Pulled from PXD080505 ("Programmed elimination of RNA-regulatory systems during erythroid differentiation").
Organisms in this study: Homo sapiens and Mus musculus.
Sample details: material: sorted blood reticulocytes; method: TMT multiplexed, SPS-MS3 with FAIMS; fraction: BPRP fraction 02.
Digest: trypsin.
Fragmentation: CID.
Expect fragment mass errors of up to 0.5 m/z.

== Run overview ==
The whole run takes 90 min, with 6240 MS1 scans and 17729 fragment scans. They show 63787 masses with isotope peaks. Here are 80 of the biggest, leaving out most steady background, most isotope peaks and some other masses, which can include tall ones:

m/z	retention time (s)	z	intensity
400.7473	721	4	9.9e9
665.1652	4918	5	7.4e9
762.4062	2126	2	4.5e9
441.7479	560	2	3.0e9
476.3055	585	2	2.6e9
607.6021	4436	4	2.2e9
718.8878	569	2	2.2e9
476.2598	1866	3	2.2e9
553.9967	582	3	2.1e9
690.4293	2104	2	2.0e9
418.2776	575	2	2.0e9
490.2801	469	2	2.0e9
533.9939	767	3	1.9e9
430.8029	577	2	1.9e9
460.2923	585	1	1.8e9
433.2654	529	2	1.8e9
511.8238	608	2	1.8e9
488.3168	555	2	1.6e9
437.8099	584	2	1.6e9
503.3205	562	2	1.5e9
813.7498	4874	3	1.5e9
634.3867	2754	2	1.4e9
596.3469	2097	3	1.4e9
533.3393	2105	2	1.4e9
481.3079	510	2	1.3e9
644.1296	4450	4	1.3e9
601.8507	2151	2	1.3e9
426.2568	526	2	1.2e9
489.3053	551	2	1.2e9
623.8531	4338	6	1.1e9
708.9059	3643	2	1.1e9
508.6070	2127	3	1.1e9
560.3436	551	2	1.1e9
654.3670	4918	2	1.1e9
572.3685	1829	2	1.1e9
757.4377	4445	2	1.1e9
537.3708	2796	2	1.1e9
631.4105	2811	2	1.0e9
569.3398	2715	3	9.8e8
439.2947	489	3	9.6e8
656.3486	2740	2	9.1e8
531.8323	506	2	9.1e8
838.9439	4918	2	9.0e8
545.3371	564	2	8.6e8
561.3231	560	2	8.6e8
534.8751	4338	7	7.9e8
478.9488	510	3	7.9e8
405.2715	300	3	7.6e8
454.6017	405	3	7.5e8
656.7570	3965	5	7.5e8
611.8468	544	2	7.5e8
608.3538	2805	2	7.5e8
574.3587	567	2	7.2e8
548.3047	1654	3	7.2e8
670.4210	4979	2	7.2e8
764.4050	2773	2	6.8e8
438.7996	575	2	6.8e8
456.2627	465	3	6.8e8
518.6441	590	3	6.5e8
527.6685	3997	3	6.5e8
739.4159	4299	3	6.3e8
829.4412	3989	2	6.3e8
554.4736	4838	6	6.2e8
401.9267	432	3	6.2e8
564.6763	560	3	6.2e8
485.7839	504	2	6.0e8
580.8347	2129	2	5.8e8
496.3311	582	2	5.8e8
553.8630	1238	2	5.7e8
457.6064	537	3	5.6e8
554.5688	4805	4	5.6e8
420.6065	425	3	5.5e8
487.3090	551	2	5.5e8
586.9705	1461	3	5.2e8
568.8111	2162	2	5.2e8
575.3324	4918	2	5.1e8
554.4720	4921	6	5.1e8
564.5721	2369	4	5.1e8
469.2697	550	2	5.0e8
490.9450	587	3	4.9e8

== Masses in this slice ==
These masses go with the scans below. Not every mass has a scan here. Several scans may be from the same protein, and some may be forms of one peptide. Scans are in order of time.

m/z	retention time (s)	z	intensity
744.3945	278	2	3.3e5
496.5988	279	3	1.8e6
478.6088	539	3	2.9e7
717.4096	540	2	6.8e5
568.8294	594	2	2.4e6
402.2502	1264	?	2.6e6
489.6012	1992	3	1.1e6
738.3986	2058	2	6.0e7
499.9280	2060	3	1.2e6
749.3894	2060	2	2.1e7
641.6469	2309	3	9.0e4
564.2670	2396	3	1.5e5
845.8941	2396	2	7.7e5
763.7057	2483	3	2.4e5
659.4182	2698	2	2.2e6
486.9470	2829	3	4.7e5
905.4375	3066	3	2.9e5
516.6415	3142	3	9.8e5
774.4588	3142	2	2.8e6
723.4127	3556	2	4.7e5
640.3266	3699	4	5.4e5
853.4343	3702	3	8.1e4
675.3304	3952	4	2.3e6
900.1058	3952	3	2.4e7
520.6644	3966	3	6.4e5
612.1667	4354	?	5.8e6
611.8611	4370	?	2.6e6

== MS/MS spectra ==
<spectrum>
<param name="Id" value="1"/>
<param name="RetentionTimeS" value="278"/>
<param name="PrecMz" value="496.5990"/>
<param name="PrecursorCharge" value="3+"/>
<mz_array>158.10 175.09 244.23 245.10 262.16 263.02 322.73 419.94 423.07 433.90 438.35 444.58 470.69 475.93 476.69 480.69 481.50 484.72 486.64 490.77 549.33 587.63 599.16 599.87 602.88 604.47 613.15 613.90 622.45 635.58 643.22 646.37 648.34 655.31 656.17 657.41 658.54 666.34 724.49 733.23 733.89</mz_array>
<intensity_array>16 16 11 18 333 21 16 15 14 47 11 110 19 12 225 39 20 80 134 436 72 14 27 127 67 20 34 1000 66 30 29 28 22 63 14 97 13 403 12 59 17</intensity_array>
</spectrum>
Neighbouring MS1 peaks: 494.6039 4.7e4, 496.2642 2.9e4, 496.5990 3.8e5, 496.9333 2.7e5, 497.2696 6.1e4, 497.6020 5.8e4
Sequence: (+229.16)-K(+229.16)QESSGESR plus a sodium ion in place of a proton (+21.982 Da), site not determined (0.90)
Ion assignments:
b7++: 613.90
p-H2O+++: 490.77
y2: 262.16
b8++: 657.41
b6++: 549.33
y6: 622.45
b3++: 433.90
b8-H2O++: 648.34

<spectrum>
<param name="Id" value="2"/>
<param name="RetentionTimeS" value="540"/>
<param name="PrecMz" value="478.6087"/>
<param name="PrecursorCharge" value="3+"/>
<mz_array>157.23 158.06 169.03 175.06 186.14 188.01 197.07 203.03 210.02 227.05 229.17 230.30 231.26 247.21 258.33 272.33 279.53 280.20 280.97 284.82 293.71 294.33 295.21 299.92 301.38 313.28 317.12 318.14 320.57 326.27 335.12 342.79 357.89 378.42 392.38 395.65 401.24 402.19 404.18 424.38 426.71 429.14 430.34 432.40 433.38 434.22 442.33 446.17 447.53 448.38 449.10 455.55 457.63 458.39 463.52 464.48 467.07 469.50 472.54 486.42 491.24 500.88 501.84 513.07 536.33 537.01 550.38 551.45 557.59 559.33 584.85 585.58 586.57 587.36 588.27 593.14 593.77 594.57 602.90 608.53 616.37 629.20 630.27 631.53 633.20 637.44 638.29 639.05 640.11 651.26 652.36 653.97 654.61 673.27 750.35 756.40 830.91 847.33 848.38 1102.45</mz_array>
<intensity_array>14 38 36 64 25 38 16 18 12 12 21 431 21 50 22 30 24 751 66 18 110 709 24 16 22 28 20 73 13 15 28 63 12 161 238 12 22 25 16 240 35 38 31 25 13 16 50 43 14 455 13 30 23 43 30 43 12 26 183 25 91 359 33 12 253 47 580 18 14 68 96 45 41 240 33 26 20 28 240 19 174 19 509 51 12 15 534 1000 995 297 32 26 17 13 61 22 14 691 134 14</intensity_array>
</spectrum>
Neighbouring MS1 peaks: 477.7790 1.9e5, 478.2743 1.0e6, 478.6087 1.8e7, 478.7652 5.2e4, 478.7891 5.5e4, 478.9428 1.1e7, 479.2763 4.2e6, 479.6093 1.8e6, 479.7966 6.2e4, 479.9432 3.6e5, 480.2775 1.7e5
Sequence: (+229.16)-K(+229.16)PVC(+57.02)GVC(+57.02)R (0.99)
Ion assignments:
b1++: 294.33
y7: 847.33
b6++: 550.38
b7++: 630.27
b5++: 500.88
y5: 651.26
y7++: 424.38
b1: 587.36
b3++: 392.38
y7 iso1: 848.38
y4: 491.24
a1: 559.33
y1: 175.06
y6: 750.35
y1-NH3: 158.06
b1 iso1: 588.27
y5 iso1: 652.36
y2: 335.12

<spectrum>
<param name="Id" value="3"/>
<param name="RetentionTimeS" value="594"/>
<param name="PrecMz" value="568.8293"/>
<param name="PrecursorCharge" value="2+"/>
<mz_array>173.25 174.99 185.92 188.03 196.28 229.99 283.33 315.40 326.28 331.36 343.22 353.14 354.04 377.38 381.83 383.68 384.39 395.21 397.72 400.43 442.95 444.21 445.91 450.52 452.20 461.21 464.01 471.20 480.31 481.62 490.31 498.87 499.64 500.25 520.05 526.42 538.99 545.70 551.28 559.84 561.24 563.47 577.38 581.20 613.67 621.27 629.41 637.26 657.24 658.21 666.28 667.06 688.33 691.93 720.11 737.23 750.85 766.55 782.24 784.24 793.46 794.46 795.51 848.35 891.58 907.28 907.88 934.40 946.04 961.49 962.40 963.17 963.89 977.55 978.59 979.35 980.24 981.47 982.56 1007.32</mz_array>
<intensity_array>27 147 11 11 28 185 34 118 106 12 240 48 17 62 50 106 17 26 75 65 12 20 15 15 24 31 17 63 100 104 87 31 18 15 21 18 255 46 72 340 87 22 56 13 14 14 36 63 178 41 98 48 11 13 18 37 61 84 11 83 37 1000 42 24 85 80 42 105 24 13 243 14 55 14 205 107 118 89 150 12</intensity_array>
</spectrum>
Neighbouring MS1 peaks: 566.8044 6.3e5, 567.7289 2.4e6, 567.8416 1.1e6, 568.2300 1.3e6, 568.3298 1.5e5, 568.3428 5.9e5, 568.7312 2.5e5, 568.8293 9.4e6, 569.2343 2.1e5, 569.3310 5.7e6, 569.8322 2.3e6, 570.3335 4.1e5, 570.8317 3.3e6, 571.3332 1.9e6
Sequence: (+229.16)-IGAWHPAR (0.99)
Ion assignments:
y7 or b5: 794.46
p-H2O++: 559.84
b7: 962.40
y3 or b1: 343.22
b4: 657.24
y1: 174.99
a1: 315.40
y3-NH3: 326.28
y4: 480.31
y5: 666.28
b6: 891.58
b2: 400.43
b3: 471.20
b4 iso1: 658.21
y6: 737.23
a4: 629.41

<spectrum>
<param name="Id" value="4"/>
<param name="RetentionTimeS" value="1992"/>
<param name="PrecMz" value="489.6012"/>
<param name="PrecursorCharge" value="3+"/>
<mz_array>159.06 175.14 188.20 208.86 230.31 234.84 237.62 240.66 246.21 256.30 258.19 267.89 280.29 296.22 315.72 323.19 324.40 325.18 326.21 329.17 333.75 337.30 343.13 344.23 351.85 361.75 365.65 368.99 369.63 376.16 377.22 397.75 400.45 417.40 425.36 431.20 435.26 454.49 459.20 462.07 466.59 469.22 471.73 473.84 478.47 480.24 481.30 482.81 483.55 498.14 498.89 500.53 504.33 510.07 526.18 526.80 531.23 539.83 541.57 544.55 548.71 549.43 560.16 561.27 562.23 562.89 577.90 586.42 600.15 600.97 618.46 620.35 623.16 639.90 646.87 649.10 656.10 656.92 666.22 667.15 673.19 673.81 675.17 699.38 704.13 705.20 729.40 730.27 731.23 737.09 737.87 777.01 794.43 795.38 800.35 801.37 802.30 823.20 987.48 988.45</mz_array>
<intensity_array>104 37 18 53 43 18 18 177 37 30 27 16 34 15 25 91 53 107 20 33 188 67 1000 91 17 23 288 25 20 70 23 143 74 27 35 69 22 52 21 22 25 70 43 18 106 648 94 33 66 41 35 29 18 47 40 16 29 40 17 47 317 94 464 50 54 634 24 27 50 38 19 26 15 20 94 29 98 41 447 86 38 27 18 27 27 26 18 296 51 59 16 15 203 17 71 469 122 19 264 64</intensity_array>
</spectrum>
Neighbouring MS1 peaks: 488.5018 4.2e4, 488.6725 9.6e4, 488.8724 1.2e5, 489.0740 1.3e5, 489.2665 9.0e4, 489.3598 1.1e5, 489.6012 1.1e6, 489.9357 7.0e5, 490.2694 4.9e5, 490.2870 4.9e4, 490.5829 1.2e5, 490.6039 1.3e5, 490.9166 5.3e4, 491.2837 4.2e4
Compared with scan 3, this peptide measures about 330.14 Da heavier. Shared peaks include that scan's y1, y4 and y5. Shifted by that mass: that scan's b2 to 730.27 (b5 here), b3 to 801.37 (b6 here), b4 to 987.48 (b7 here).
Sequence: (+229.16)-VAC(+57.02)IGAWHPAR (0.99)
Ion assignments:
y3: 343.13
y4: 480.24
b8++: 562.89
b6: 801.37
b3: 560.16
y5: 666.22
b5: 730.27
b5++: 365.65
b7: 987.48
y7: 794.43
y5++: 333.75
y4++: 240.66
y7++: 397.75
b6 iso1: 802.30
y3-H2O or y5-NH3++: 325.18
immonium W: 159.06
y4 iso1: 481.30
b10++: 646.87
y5 iso1: 667.15
b7 iso1: 988.45
b5 iso1: 731.23
b3 iso1: 561.27
y1: 175.14
b1: 329.17
y7 iso1: 795.38

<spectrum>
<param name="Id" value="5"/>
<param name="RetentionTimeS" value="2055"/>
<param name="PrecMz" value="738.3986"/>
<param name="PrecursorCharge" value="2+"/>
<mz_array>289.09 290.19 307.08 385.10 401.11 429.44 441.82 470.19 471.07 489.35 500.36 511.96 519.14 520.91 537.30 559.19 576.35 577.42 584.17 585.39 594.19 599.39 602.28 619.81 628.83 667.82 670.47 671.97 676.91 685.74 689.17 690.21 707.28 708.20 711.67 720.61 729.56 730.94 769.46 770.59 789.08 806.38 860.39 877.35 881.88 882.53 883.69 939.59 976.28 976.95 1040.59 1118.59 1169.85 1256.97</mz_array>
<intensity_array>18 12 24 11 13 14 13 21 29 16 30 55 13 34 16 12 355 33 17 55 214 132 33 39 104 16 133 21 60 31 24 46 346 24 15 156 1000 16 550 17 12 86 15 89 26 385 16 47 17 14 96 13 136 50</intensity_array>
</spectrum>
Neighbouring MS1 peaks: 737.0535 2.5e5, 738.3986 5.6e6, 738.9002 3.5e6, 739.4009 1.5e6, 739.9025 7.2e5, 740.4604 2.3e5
Sequence: (+229.16)-QAAVAVLGTESNS (0.99)
Ion assignments:
p-H2O++: 729.56
b6: 769.46
b7: 882.53
y7: 707.28
y6: 594.19
b10: 1169.85
b5: 670.47
b4: 599.39
b9: 1040.59
y9: 877.35
y8: 806.38
b8: 939.59
y7-NH3: 690.21
b3: 500.36
y7 iso1: 708.20
y7-H2O: 689.17
y3: 307.08
b6 iso1: 770.59
b7 iso1: 883.69

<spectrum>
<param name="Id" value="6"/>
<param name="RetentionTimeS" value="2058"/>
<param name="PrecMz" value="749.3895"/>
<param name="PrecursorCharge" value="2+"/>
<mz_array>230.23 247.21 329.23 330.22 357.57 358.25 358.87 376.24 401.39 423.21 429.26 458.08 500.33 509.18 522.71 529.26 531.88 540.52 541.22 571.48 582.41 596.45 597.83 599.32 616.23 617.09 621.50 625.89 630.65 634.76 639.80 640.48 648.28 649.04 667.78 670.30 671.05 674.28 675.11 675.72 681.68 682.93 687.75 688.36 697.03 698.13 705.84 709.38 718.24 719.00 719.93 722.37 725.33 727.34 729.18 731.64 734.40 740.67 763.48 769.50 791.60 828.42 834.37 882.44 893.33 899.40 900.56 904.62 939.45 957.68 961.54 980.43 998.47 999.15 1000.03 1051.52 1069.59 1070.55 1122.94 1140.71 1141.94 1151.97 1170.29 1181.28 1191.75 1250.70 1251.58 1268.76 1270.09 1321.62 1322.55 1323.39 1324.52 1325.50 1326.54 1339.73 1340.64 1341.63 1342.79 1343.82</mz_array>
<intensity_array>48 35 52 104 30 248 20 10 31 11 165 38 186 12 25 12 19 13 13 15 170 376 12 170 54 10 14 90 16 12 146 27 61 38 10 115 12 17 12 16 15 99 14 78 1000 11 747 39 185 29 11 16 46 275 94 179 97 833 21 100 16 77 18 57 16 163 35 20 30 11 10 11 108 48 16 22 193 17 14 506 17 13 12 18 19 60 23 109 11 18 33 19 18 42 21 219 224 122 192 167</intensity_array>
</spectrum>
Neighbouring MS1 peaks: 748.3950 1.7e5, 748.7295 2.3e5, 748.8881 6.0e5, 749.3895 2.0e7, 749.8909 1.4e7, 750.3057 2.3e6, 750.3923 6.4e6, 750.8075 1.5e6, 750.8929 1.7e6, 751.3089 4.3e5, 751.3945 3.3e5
Compared with scan 5, this peptide measures about 21.98 Da heavier. Shared peaks include that scan's b3, b4, b5, b6 and b8. Moved by the same mass: scan 5's y6 to 616.23, y7 to 729.18, y8 to 828.42, y9 to 899.40.
Sequence: (+229.16)-QAAVAVLGTESNS, carrying a sodium ion in place of a proton (+21.982 Da) at an undetermined site (0.90)
Ion assignments:
p-H2O++: 740.67
y12: 1140.71
b1: 358.25
y11: 1069.59
b3: 500.33
b4-NH3: 582.41
b4: 599.32
b2: 429.26
y9: 899.40
b5: 670.30
y10: 998.47
a1: 330.22
b6: 769.50
y7: 729.18
y8: 828.42
a11: 1250.70
y6: 616.23
y4: 458.08
y9 iso1: 900.56
a2: 401.39
b8: 939.45
y11-H2O: 1051.52
y11 iso1: 1070.55
y6 iso1: 617.09

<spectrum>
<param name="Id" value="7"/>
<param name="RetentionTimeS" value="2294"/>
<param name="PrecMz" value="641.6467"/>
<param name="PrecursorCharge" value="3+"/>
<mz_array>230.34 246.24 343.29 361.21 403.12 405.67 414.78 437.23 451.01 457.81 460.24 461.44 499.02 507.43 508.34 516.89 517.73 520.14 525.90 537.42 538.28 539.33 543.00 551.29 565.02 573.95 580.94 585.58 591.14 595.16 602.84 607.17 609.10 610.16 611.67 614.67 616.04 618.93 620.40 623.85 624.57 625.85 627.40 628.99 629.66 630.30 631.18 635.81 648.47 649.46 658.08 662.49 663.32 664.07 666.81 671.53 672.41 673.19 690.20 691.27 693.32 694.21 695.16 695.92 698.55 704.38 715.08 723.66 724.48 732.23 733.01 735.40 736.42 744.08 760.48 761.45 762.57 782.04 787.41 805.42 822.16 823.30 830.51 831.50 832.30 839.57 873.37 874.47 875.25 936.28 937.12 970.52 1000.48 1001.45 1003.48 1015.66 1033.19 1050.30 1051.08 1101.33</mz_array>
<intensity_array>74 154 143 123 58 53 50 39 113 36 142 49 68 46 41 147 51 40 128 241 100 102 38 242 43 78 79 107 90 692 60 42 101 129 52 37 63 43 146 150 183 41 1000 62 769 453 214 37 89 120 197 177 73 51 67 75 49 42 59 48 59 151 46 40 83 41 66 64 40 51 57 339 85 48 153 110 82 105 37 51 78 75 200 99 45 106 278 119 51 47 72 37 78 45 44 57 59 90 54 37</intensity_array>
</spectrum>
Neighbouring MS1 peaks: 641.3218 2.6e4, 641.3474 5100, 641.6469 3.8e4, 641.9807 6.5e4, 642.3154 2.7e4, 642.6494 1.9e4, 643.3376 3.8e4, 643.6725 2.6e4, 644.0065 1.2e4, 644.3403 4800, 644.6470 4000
Sequence: (+229.16)-INMN(+0.98)GINNSSGMVDAR (0.80); or (+229.16)-IN(+0.98)MNGINNSSGMVDAR (0.15)
Ion assignments (top candidate):
b10-H2O++: 629.66
b9++: 595.16
y6-H2O: 630.30
y7: 735.40
b6: 873.37
b8++: 551.29
y6-H2O iso1: 631.18
b14-H2O++: 830.51
b11-H2O++: 658.08
y2: 246.24
b5: 760.48
y10-H2O++: 516.89
b1: 343.29
y4: 460.24
y10++: 525.90
y3: 361.21
b6 iso1: 874.47
b14++: 839.57
b13++ or y15-H2O++: 782.04
y6: 648.47
y7 iso1: 736.42
b7-NH3: 970.52

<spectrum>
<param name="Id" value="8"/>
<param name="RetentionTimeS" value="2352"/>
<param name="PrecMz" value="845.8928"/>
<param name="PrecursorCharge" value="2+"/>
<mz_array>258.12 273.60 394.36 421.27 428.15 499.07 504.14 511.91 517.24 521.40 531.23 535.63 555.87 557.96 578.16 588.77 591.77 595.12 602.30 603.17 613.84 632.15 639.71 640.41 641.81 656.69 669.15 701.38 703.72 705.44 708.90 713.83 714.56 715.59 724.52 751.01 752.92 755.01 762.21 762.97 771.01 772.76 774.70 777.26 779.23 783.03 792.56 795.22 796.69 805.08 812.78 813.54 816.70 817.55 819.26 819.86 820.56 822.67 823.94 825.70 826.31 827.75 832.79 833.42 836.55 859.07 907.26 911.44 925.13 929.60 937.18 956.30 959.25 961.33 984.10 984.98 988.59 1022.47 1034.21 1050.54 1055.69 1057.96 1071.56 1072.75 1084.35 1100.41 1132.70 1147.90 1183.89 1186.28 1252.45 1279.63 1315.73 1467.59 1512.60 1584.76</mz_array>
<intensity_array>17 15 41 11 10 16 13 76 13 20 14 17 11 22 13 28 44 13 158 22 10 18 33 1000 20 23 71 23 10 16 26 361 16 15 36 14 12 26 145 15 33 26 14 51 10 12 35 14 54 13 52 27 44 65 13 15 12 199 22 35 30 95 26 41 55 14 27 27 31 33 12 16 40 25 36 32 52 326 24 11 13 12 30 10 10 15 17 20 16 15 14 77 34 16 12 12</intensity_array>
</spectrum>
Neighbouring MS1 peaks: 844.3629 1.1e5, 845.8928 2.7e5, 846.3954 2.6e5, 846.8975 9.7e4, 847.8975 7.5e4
Sequence: YTFPC(+57.02)PYC(+57.02)PEK(+229.16) (0.99)
Ion assignments:
y8++: 640.41
y9++: 713.83
y6: 1022.47
y3: 602.30
y4: 762.21
y8: 1279.63
y6++: 511.91
b5: 669.15
y7++: 591.77
b7-H2O: 911.44
y5-H2O: 907.26
y3 iso1: 603.17

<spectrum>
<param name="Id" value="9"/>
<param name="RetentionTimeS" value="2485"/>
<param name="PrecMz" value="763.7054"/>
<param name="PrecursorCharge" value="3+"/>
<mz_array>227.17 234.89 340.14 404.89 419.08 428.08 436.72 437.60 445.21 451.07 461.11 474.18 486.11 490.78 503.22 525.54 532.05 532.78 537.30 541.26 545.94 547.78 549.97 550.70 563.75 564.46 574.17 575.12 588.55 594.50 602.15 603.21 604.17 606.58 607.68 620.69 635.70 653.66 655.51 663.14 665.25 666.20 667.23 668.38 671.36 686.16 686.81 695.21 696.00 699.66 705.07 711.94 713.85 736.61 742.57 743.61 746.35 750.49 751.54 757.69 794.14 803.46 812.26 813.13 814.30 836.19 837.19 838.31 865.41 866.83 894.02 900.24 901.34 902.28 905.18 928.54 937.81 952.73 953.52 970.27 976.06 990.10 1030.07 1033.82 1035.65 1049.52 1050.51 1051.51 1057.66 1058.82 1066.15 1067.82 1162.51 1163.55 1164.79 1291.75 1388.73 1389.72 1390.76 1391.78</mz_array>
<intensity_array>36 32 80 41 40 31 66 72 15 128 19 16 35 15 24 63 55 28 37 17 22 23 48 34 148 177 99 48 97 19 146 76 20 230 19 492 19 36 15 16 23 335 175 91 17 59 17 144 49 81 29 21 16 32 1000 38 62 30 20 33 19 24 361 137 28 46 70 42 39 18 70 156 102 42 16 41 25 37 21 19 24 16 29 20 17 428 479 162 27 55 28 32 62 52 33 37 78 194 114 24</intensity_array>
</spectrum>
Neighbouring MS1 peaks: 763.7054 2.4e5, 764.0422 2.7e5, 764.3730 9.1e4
Sequence: (+229.16)-C(+57.02)M(+15.99)EPHPEIPSTFNSLQR via the M+1 peak (0.95)
Ion assignments:
b8++: 620.69
y9: 1049.52
y14++: 812.26
b3: 666.20
b3 iso1: 667.23
b5: 900.24
b7++: 563.75
y12++: 695.21
b5++: 451.07
b5 iso1: 901.34
y12: 1388.73
y10: 1162.51
y10 iso1: 1163.55
y7: 865.41
y11: 1291.75
b2: 537.30
b16++: 1057.66
y4: 503.22

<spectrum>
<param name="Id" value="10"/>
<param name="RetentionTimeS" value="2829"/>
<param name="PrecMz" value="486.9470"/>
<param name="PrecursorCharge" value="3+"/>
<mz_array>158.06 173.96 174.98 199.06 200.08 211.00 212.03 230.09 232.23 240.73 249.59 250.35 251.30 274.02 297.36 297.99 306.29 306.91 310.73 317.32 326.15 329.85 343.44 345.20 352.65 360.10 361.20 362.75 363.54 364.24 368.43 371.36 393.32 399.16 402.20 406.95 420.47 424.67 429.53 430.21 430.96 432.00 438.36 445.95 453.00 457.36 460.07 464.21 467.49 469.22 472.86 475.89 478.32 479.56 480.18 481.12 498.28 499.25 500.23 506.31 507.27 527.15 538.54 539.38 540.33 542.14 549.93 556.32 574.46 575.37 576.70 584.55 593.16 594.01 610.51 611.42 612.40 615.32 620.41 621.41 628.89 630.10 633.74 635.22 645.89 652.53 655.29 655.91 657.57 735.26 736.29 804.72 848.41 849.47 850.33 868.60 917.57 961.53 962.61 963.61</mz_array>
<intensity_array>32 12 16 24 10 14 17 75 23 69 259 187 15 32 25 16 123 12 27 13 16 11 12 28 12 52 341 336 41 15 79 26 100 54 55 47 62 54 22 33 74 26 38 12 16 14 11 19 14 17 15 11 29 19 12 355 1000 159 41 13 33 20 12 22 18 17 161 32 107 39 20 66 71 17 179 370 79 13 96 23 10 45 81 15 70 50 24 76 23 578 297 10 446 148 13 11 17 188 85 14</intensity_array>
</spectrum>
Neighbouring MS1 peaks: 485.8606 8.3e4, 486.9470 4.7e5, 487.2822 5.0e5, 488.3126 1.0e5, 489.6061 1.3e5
Sequence: (+229.16)-YLNDLIHSVR (0.99)
Ion assignments:
y4: 498.28
b4: 735.26
b5: 848.41
y5: 611.42
y3: 361.20
y6++: 362.75
b4 iso1: 736.29
y4++: 249.59
b6: 961.53
b7++: 549.93
y4 iso1: 499.25
b5 iso1: 849.47
y5++: 306.29
b1: 393.32
b3: 620.41
b6 iso1: 962.61
b9-H2O++: 633.74
y5 iso1: 612.40
y7++: 420.47
y1-NH3: 158.06
a2: 478.32
b3 iso1: 621.41

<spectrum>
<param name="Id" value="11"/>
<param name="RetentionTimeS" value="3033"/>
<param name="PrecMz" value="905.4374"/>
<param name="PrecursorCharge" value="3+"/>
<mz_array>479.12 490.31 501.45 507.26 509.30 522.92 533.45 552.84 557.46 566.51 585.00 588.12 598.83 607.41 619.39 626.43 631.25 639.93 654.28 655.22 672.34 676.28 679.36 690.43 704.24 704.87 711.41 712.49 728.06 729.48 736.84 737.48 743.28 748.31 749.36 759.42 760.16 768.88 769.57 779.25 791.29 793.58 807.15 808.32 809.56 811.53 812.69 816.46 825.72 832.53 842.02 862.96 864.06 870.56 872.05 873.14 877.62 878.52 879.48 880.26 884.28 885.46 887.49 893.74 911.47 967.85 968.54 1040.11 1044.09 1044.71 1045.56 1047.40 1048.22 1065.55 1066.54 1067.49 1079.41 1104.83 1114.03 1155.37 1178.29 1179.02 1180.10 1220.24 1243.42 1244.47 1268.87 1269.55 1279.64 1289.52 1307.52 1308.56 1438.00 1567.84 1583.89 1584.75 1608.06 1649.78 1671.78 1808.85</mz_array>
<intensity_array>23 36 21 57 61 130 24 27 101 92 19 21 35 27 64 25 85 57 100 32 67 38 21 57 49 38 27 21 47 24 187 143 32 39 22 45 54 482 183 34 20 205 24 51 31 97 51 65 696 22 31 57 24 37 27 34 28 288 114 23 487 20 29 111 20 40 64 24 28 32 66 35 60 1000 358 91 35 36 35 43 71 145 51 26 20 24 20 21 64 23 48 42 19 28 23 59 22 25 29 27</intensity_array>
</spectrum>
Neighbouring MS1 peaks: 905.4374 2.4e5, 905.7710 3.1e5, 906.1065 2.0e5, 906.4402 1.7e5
Sequence: (+229.16)-NYFGPVHSM(+15.99)EELPGYEETLTR (0.99)
Ion assignments:
y9: 1065.55
b12++: 825.72
b11++: 768.88
y9 iso1: 1066.54
y19+++: 736.84
b7++: 522.92
b14-H2O++: 893.74
b8-H2O++: 557.46
b3 or y11++: 654.28
b8++: 566.51
y8: 968.54
y5: 619.39
b2: 507.26
b5: 808.32
y11: 1307.52
y11 iso1: 1308.56
y6: 748.31
b7: 1044.71
b4: 711.41
b19++: 1220.24
b12: 1649.78
a3: 626.43
y13: 1583.89
y6 iso1: 749.36
y7: 911.47

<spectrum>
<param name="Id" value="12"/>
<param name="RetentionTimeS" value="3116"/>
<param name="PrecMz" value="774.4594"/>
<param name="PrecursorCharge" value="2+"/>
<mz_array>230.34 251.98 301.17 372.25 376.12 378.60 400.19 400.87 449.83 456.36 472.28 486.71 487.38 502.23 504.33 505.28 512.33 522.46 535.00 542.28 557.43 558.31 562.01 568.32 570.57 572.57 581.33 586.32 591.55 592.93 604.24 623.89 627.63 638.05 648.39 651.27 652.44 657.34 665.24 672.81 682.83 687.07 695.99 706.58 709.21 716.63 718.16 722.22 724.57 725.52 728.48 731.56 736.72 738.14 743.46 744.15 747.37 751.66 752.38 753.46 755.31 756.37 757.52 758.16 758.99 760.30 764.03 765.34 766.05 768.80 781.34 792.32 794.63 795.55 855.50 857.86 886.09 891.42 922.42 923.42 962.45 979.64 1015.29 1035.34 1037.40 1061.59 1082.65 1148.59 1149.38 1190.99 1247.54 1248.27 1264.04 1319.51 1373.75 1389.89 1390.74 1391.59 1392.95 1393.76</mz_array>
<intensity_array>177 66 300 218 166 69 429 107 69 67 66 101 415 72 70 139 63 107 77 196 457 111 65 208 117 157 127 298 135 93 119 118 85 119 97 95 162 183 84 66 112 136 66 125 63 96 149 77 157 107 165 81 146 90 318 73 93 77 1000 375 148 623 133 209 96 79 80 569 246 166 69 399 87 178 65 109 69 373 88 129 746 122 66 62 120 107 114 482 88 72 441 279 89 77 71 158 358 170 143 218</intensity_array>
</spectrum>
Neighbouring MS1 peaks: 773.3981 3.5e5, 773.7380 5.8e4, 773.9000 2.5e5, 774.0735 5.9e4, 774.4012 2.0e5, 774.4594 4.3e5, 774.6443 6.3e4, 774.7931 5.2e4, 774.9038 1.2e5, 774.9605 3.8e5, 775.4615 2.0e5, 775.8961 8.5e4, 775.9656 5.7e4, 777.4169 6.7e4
Sequence: (+229.16)-AVSVAVVNLQYR (0.99)
Ion assignments:
y8: 962.45
b6: 756.37
p-H2O++: 765.34
y10: 1148.59
y11: 1247.54
b2: 400.19
b3: 487.38
y6: 792.32
y7: 891.42
b1: 301.17
b4: 586.32
a2: 372.25
b4-H2O: 568.32
b5: 657.34
b6 iso1: 757.52
b9: 1082.65
y9: 1061.59
b11: 1373.75
b7: 855.50

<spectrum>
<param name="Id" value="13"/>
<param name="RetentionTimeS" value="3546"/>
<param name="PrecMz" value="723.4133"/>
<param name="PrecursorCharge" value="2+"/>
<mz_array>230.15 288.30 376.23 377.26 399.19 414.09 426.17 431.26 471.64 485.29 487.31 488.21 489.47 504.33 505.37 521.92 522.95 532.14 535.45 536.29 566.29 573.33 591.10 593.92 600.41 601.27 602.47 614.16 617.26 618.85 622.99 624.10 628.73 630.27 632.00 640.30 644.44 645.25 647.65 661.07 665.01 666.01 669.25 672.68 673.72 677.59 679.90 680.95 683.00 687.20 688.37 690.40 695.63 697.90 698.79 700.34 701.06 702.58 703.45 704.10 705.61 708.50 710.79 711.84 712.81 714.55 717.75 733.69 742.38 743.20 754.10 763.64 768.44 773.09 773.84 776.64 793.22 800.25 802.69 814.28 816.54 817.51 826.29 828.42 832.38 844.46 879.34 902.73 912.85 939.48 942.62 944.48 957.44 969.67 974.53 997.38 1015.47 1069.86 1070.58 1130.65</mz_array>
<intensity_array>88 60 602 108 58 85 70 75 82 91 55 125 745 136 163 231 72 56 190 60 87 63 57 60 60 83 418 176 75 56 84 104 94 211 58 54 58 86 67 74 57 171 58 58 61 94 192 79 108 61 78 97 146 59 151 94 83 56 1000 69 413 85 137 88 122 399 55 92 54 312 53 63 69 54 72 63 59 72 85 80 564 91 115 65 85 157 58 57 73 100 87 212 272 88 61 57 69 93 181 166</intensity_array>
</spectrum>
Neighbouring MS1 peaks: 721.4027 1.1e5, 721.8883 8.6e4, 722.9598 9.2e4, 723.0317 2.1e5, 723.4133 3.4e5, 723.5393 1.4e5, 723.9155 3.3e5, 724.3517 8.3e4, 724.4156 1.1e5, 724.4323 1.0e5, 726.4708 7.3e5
Sequence: WEDAQITLLK(+229.16) (0.99)
Ion assignments:
y4: 703.45
y2: 489.47
y1: 376.23
y5: 816.54
y3: 602.47
p-H2O++: 714.55
b6: 743.20
b8: 957.44
y6: 944.48
b5: 630.27
b9: 1070.58
y8: 1130.65
b7: 844.46
b7-H2O: 826.29
y1 iso1: 377.26
b8-H2O: 939.48
y5 iso1: 817.51
b3: 431.26

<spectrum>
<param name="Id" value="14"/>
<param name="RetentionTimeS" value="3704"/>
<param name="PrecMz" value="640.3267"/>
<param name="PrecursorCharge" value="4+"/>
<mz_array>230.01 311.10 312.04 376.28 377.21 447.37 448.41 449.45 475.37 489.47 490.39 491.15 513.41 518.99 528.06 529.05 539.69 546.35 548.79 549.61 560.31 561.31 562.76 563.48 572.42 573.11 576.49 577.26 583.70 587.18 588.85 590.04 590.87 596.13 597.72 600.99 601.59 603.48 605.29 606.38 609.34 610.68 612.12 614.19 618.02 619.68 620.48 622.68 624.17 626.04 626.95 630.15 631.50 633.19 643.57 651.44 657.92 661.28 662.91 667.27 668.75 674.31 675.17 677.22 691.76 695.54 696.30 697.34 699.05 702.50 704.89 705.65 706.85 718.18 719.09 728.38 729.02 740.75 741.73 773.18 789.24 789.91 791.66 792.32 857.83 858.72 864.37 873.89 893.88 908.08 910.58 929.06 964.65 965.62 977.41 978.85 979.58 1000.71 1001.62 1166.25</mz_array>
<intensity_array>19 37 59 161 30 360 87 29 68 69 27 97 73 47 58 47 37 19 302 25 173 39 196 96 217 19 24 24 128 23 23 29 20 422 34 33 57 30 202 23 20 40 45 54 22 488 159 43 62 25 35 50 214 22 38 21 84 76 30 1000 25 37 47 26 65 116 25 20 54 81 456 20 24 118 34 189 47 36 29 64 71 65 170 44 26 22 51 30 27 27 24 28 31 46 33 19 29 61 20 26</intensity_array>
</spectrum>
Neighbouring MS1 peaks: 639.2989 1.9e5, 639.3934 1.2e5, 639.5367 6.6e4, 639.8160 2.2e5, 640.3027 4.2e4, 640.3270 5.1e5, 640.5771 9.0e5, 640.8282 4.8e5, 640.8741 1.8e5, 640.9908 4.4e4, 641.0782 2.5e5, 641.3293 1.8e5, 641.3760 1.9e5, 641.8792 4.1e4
Sequence: (+229.16)-WSSC(+57.02)NIFSTQDHAAAAIAK(+229.16) with a sodium ion in place of a proton (+21.982 Da) (unlocalised) (0.90)
Ion assignments:
y2: 447.37
b3-H2O: 572.42
y4: 631.50
b7++: 562.76
y13++: 791.66
y1: 376.28
y12++: 718.18
y2 iso1: 448.41
y5: 702.50
b5: 864.37
b6: 977.41
y1 iso1: 377.21

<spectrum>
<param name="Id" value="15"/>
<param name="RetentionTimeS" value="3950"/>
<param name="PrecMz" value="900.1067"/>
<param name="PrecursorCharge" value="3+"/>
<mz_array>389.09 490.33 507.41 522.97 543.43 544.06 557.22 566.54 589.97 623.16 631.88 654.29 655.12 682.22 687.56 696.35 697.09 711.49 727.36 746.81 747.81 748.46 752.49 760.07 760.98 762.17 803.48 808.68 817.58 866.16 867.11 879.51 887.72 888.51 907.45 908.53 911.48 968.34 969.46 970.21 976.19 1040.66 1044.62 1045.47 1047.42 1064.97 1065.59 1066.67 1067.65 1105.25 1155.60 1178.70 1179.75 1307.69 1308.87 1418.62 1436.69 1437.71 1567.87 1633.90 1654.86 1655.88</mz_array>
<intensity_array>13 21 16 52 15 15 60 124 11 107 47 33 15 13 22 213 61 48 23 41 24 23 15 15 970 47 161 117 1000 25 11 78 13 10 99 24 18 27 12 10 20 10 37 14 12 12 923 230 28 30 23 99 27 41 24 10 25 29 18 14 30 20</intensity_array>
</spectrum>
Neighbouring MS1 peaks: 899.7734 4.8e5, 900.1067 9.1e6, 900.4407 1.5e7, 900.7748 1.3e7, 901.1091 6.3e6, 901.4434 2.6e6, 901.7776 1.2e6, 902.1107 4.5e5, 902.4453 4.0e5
Against scan 11, this peptide measures about 15.99 Da lighter. Recurring here: that scan's b4, b7, b7++, b8++, y6, y9 and y11. Shifted by that mass, divided by the ion's charge: that scan's b11++ to 760.98, b12 to 1633.90, b12++ to 817.58, y13 to 1567.87.
Sequence: (+229.16)-NYFGPVHSMEELPGYEETLTR (0.99)
Ion assignments:
b12++: 817.58
b11++: 760.98
y9: 1065.59
y9 iso1: 1066.67
b10++: 696.35
b8++: 566.54
b12-H2O++ or b5: 808.68
b9-H2O++: 623.16
y10: 1178.70
b6: 907.45
b7++: 522.97
b4: 711.49
b9++: 631.88
y11: 1307.69
b7: 1044.62
b17++: 1105.25
y14: 1654.86
y10 iso1: 1179.75
b13++: 866.16
y12: 1436.69
y11 iso1: 1308.87
b6 iso1: 908.53
y6: 748.46
b18++: 1155.60
b10-H2O++: 687.56
y14 iso1: 1655.88
y13: 1567.87
b12: 1633.90
b7 iso1: 1045.47

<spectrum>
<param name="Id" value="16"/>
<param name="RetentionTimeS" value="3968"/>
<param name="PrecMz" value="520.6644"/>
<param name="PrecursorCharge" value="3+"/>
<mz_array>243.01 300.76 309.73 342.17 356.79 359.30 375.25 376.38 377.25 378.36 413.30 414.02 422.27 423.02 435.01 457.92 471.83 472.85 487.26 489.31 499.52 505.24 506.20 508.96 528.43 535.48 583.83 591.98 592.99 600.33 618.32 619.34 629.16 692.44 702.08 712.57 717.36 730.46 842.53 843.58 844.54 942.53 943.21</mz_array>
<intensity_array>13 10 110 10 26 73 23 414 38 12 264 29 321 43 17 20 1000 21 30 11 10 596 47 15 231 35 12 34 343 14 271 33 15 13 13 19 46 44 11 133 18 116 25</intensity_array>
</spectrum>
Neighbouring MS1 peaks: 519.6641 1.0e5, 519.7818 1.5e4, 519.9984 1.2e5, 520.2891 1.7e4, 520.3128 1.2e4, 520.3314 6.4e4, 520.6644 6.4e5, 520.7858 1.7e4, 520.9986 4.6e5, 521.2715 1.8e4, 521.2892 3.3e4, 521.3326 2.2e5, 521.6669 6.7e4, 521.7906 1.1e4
Sequence: (+229.16)-NLTATLVLEK(+229.16) (0.99)
Ion assignments:
b7++: 471.83
y2: 505.24
y1: 376.38
b9++: 592.99
b6++: 422.27
y3: 618.32
b6-H2O++: 413.30
b8++: 528.43
b6: 843.58
b7: 942.53
y3++: 309.73
y2 iso1: 506.20
y4: 717.36
b5: 730.46
y1 iso1: 377.25
y3 iso1: 619.34
y2-H2O: 487.26
b5-H2O++: 356.79
b6 iso1: 844.54

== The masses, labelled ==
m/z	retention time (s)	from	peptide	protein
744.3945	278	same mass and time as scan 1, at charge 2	(+229.16)-K(+229.16)QESSGESR with a sodium ion in place of a proton (+21.982 Da); the site is not settled	Eif3c
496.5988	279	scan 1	(+229.16)-K(+229.16)QESSGESR with a sodium ion in place of a proton (+21.982 Da); the site is not settled	Eif3c
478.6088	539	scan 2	(+229.16)-K(+229.16)PVC(+57.02)GVC(+57.02)R	Rnf114
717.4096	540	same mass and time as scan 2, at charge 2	(+229.16)-K(+229.16)PVC(+57.02)GVC(+57.02)R	Rnf114
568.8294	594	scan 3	(+229.16)-IGAWHPAR	Rpl3 (or a close relative)
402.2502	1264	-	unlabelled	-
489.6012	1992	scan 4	(+229.16)-VAC(+57.02)IGAWHPAR	Rpl3 (or a close relative)
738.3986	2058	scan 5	(+229.16)-QAAVAVLGTESNS	Ppox
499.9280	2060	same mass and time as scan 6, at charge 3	(+229.16)-QAAVAVLGTESNS, carrying a sodium ion in place of a proton (+21.982 Da) at an undetermined site	Ppox
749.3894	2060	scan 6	(+229.16)-QAAVAVLGTESNS plus a sodium ion in place of a proton (+21.982 Da), site not determined	Ppox
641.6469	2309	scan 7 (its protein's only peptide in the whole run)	(+229.16)-INMN(+0.98)GINNSSGMVDAR (site uncertain)	Ube2v2 (rests on one peptide)
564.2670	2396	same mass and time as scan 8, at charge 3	YTFPC(+57.02)PYC(+57.02)PEK(+229.16)	Rnf114
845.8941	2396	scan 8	YTFPC(+57.02)PYC(+57.02)PEK(+229.16)	Rnf114
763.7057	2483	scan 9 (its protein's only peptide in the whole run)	(+229.16)-C(+57.02)M(+15.99)EPHPEIPSTFNSLQR via the M+1 peak	Adprs (rests on one peptide)
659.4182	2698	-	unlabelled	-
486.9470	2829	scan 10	(+229.16)-YLNDLIHSVR	Akap10
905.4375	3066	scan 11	(+229.16)-NYFGPVHSM(+15.99)EELPGYEETLTR	Rnf123
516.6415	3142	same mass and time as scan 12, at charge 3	(+229.16)-AVSVAVVNLQYR	Ppox
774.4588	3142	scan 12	(+229.16)-AVSVAVVNLQYR	Ppox
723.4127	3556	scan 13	WEDAQITLLK(+229.16)	Snx2
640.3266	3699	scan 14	(+229.16)-WSSC(+57.02)NIFSTQDHAAAAIAK(+229.16) + a sodium ion in place of a proton (+21.982 Da) (site open)	Ahcy
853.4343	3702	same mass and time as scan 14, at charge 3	(+229.16)-WSSC(+57.02)NIFSTQDHAAAAIAK(+229.16) + a sodium ion in place of a proton (+21.982 Da) (site open)	Ahcy
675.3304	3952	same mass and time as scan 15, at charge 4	(+229.16)-NYFGPVHSMEELPGYEETLTR	Rnf123
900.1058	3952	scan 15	(+229.16)-NYFGPVHSMEELPGYEETLTR	Rnf123
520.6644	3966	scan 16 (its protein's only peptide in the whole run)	(+229.16)-NLTATLVLEK(+229.16)	Haus1 (rests on one peptide)
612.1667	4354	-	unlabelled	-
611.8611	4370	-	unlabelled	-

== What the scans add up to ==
- Scans 2 and 8: 2 peptides of E3 ubiquitin-protein ligase RNF114 (Rnf114, Q9ET26). These scans cover residues 62-69 and 140-150 of its 229 residues.
- Scans 3 and 4: 2 peptides of Large ribosomal subunit protein uL3 (Rpl3, P27659). These scans cover residues 251-261 of its 403 residues. Each could also come from a close relative.
- Scans 5, 6 and 12: 2 peptides of Protoporphyrinogen oxidase (Ppox, P51175). These scans cover residues 311-322 and 465-477 of its 477 residues.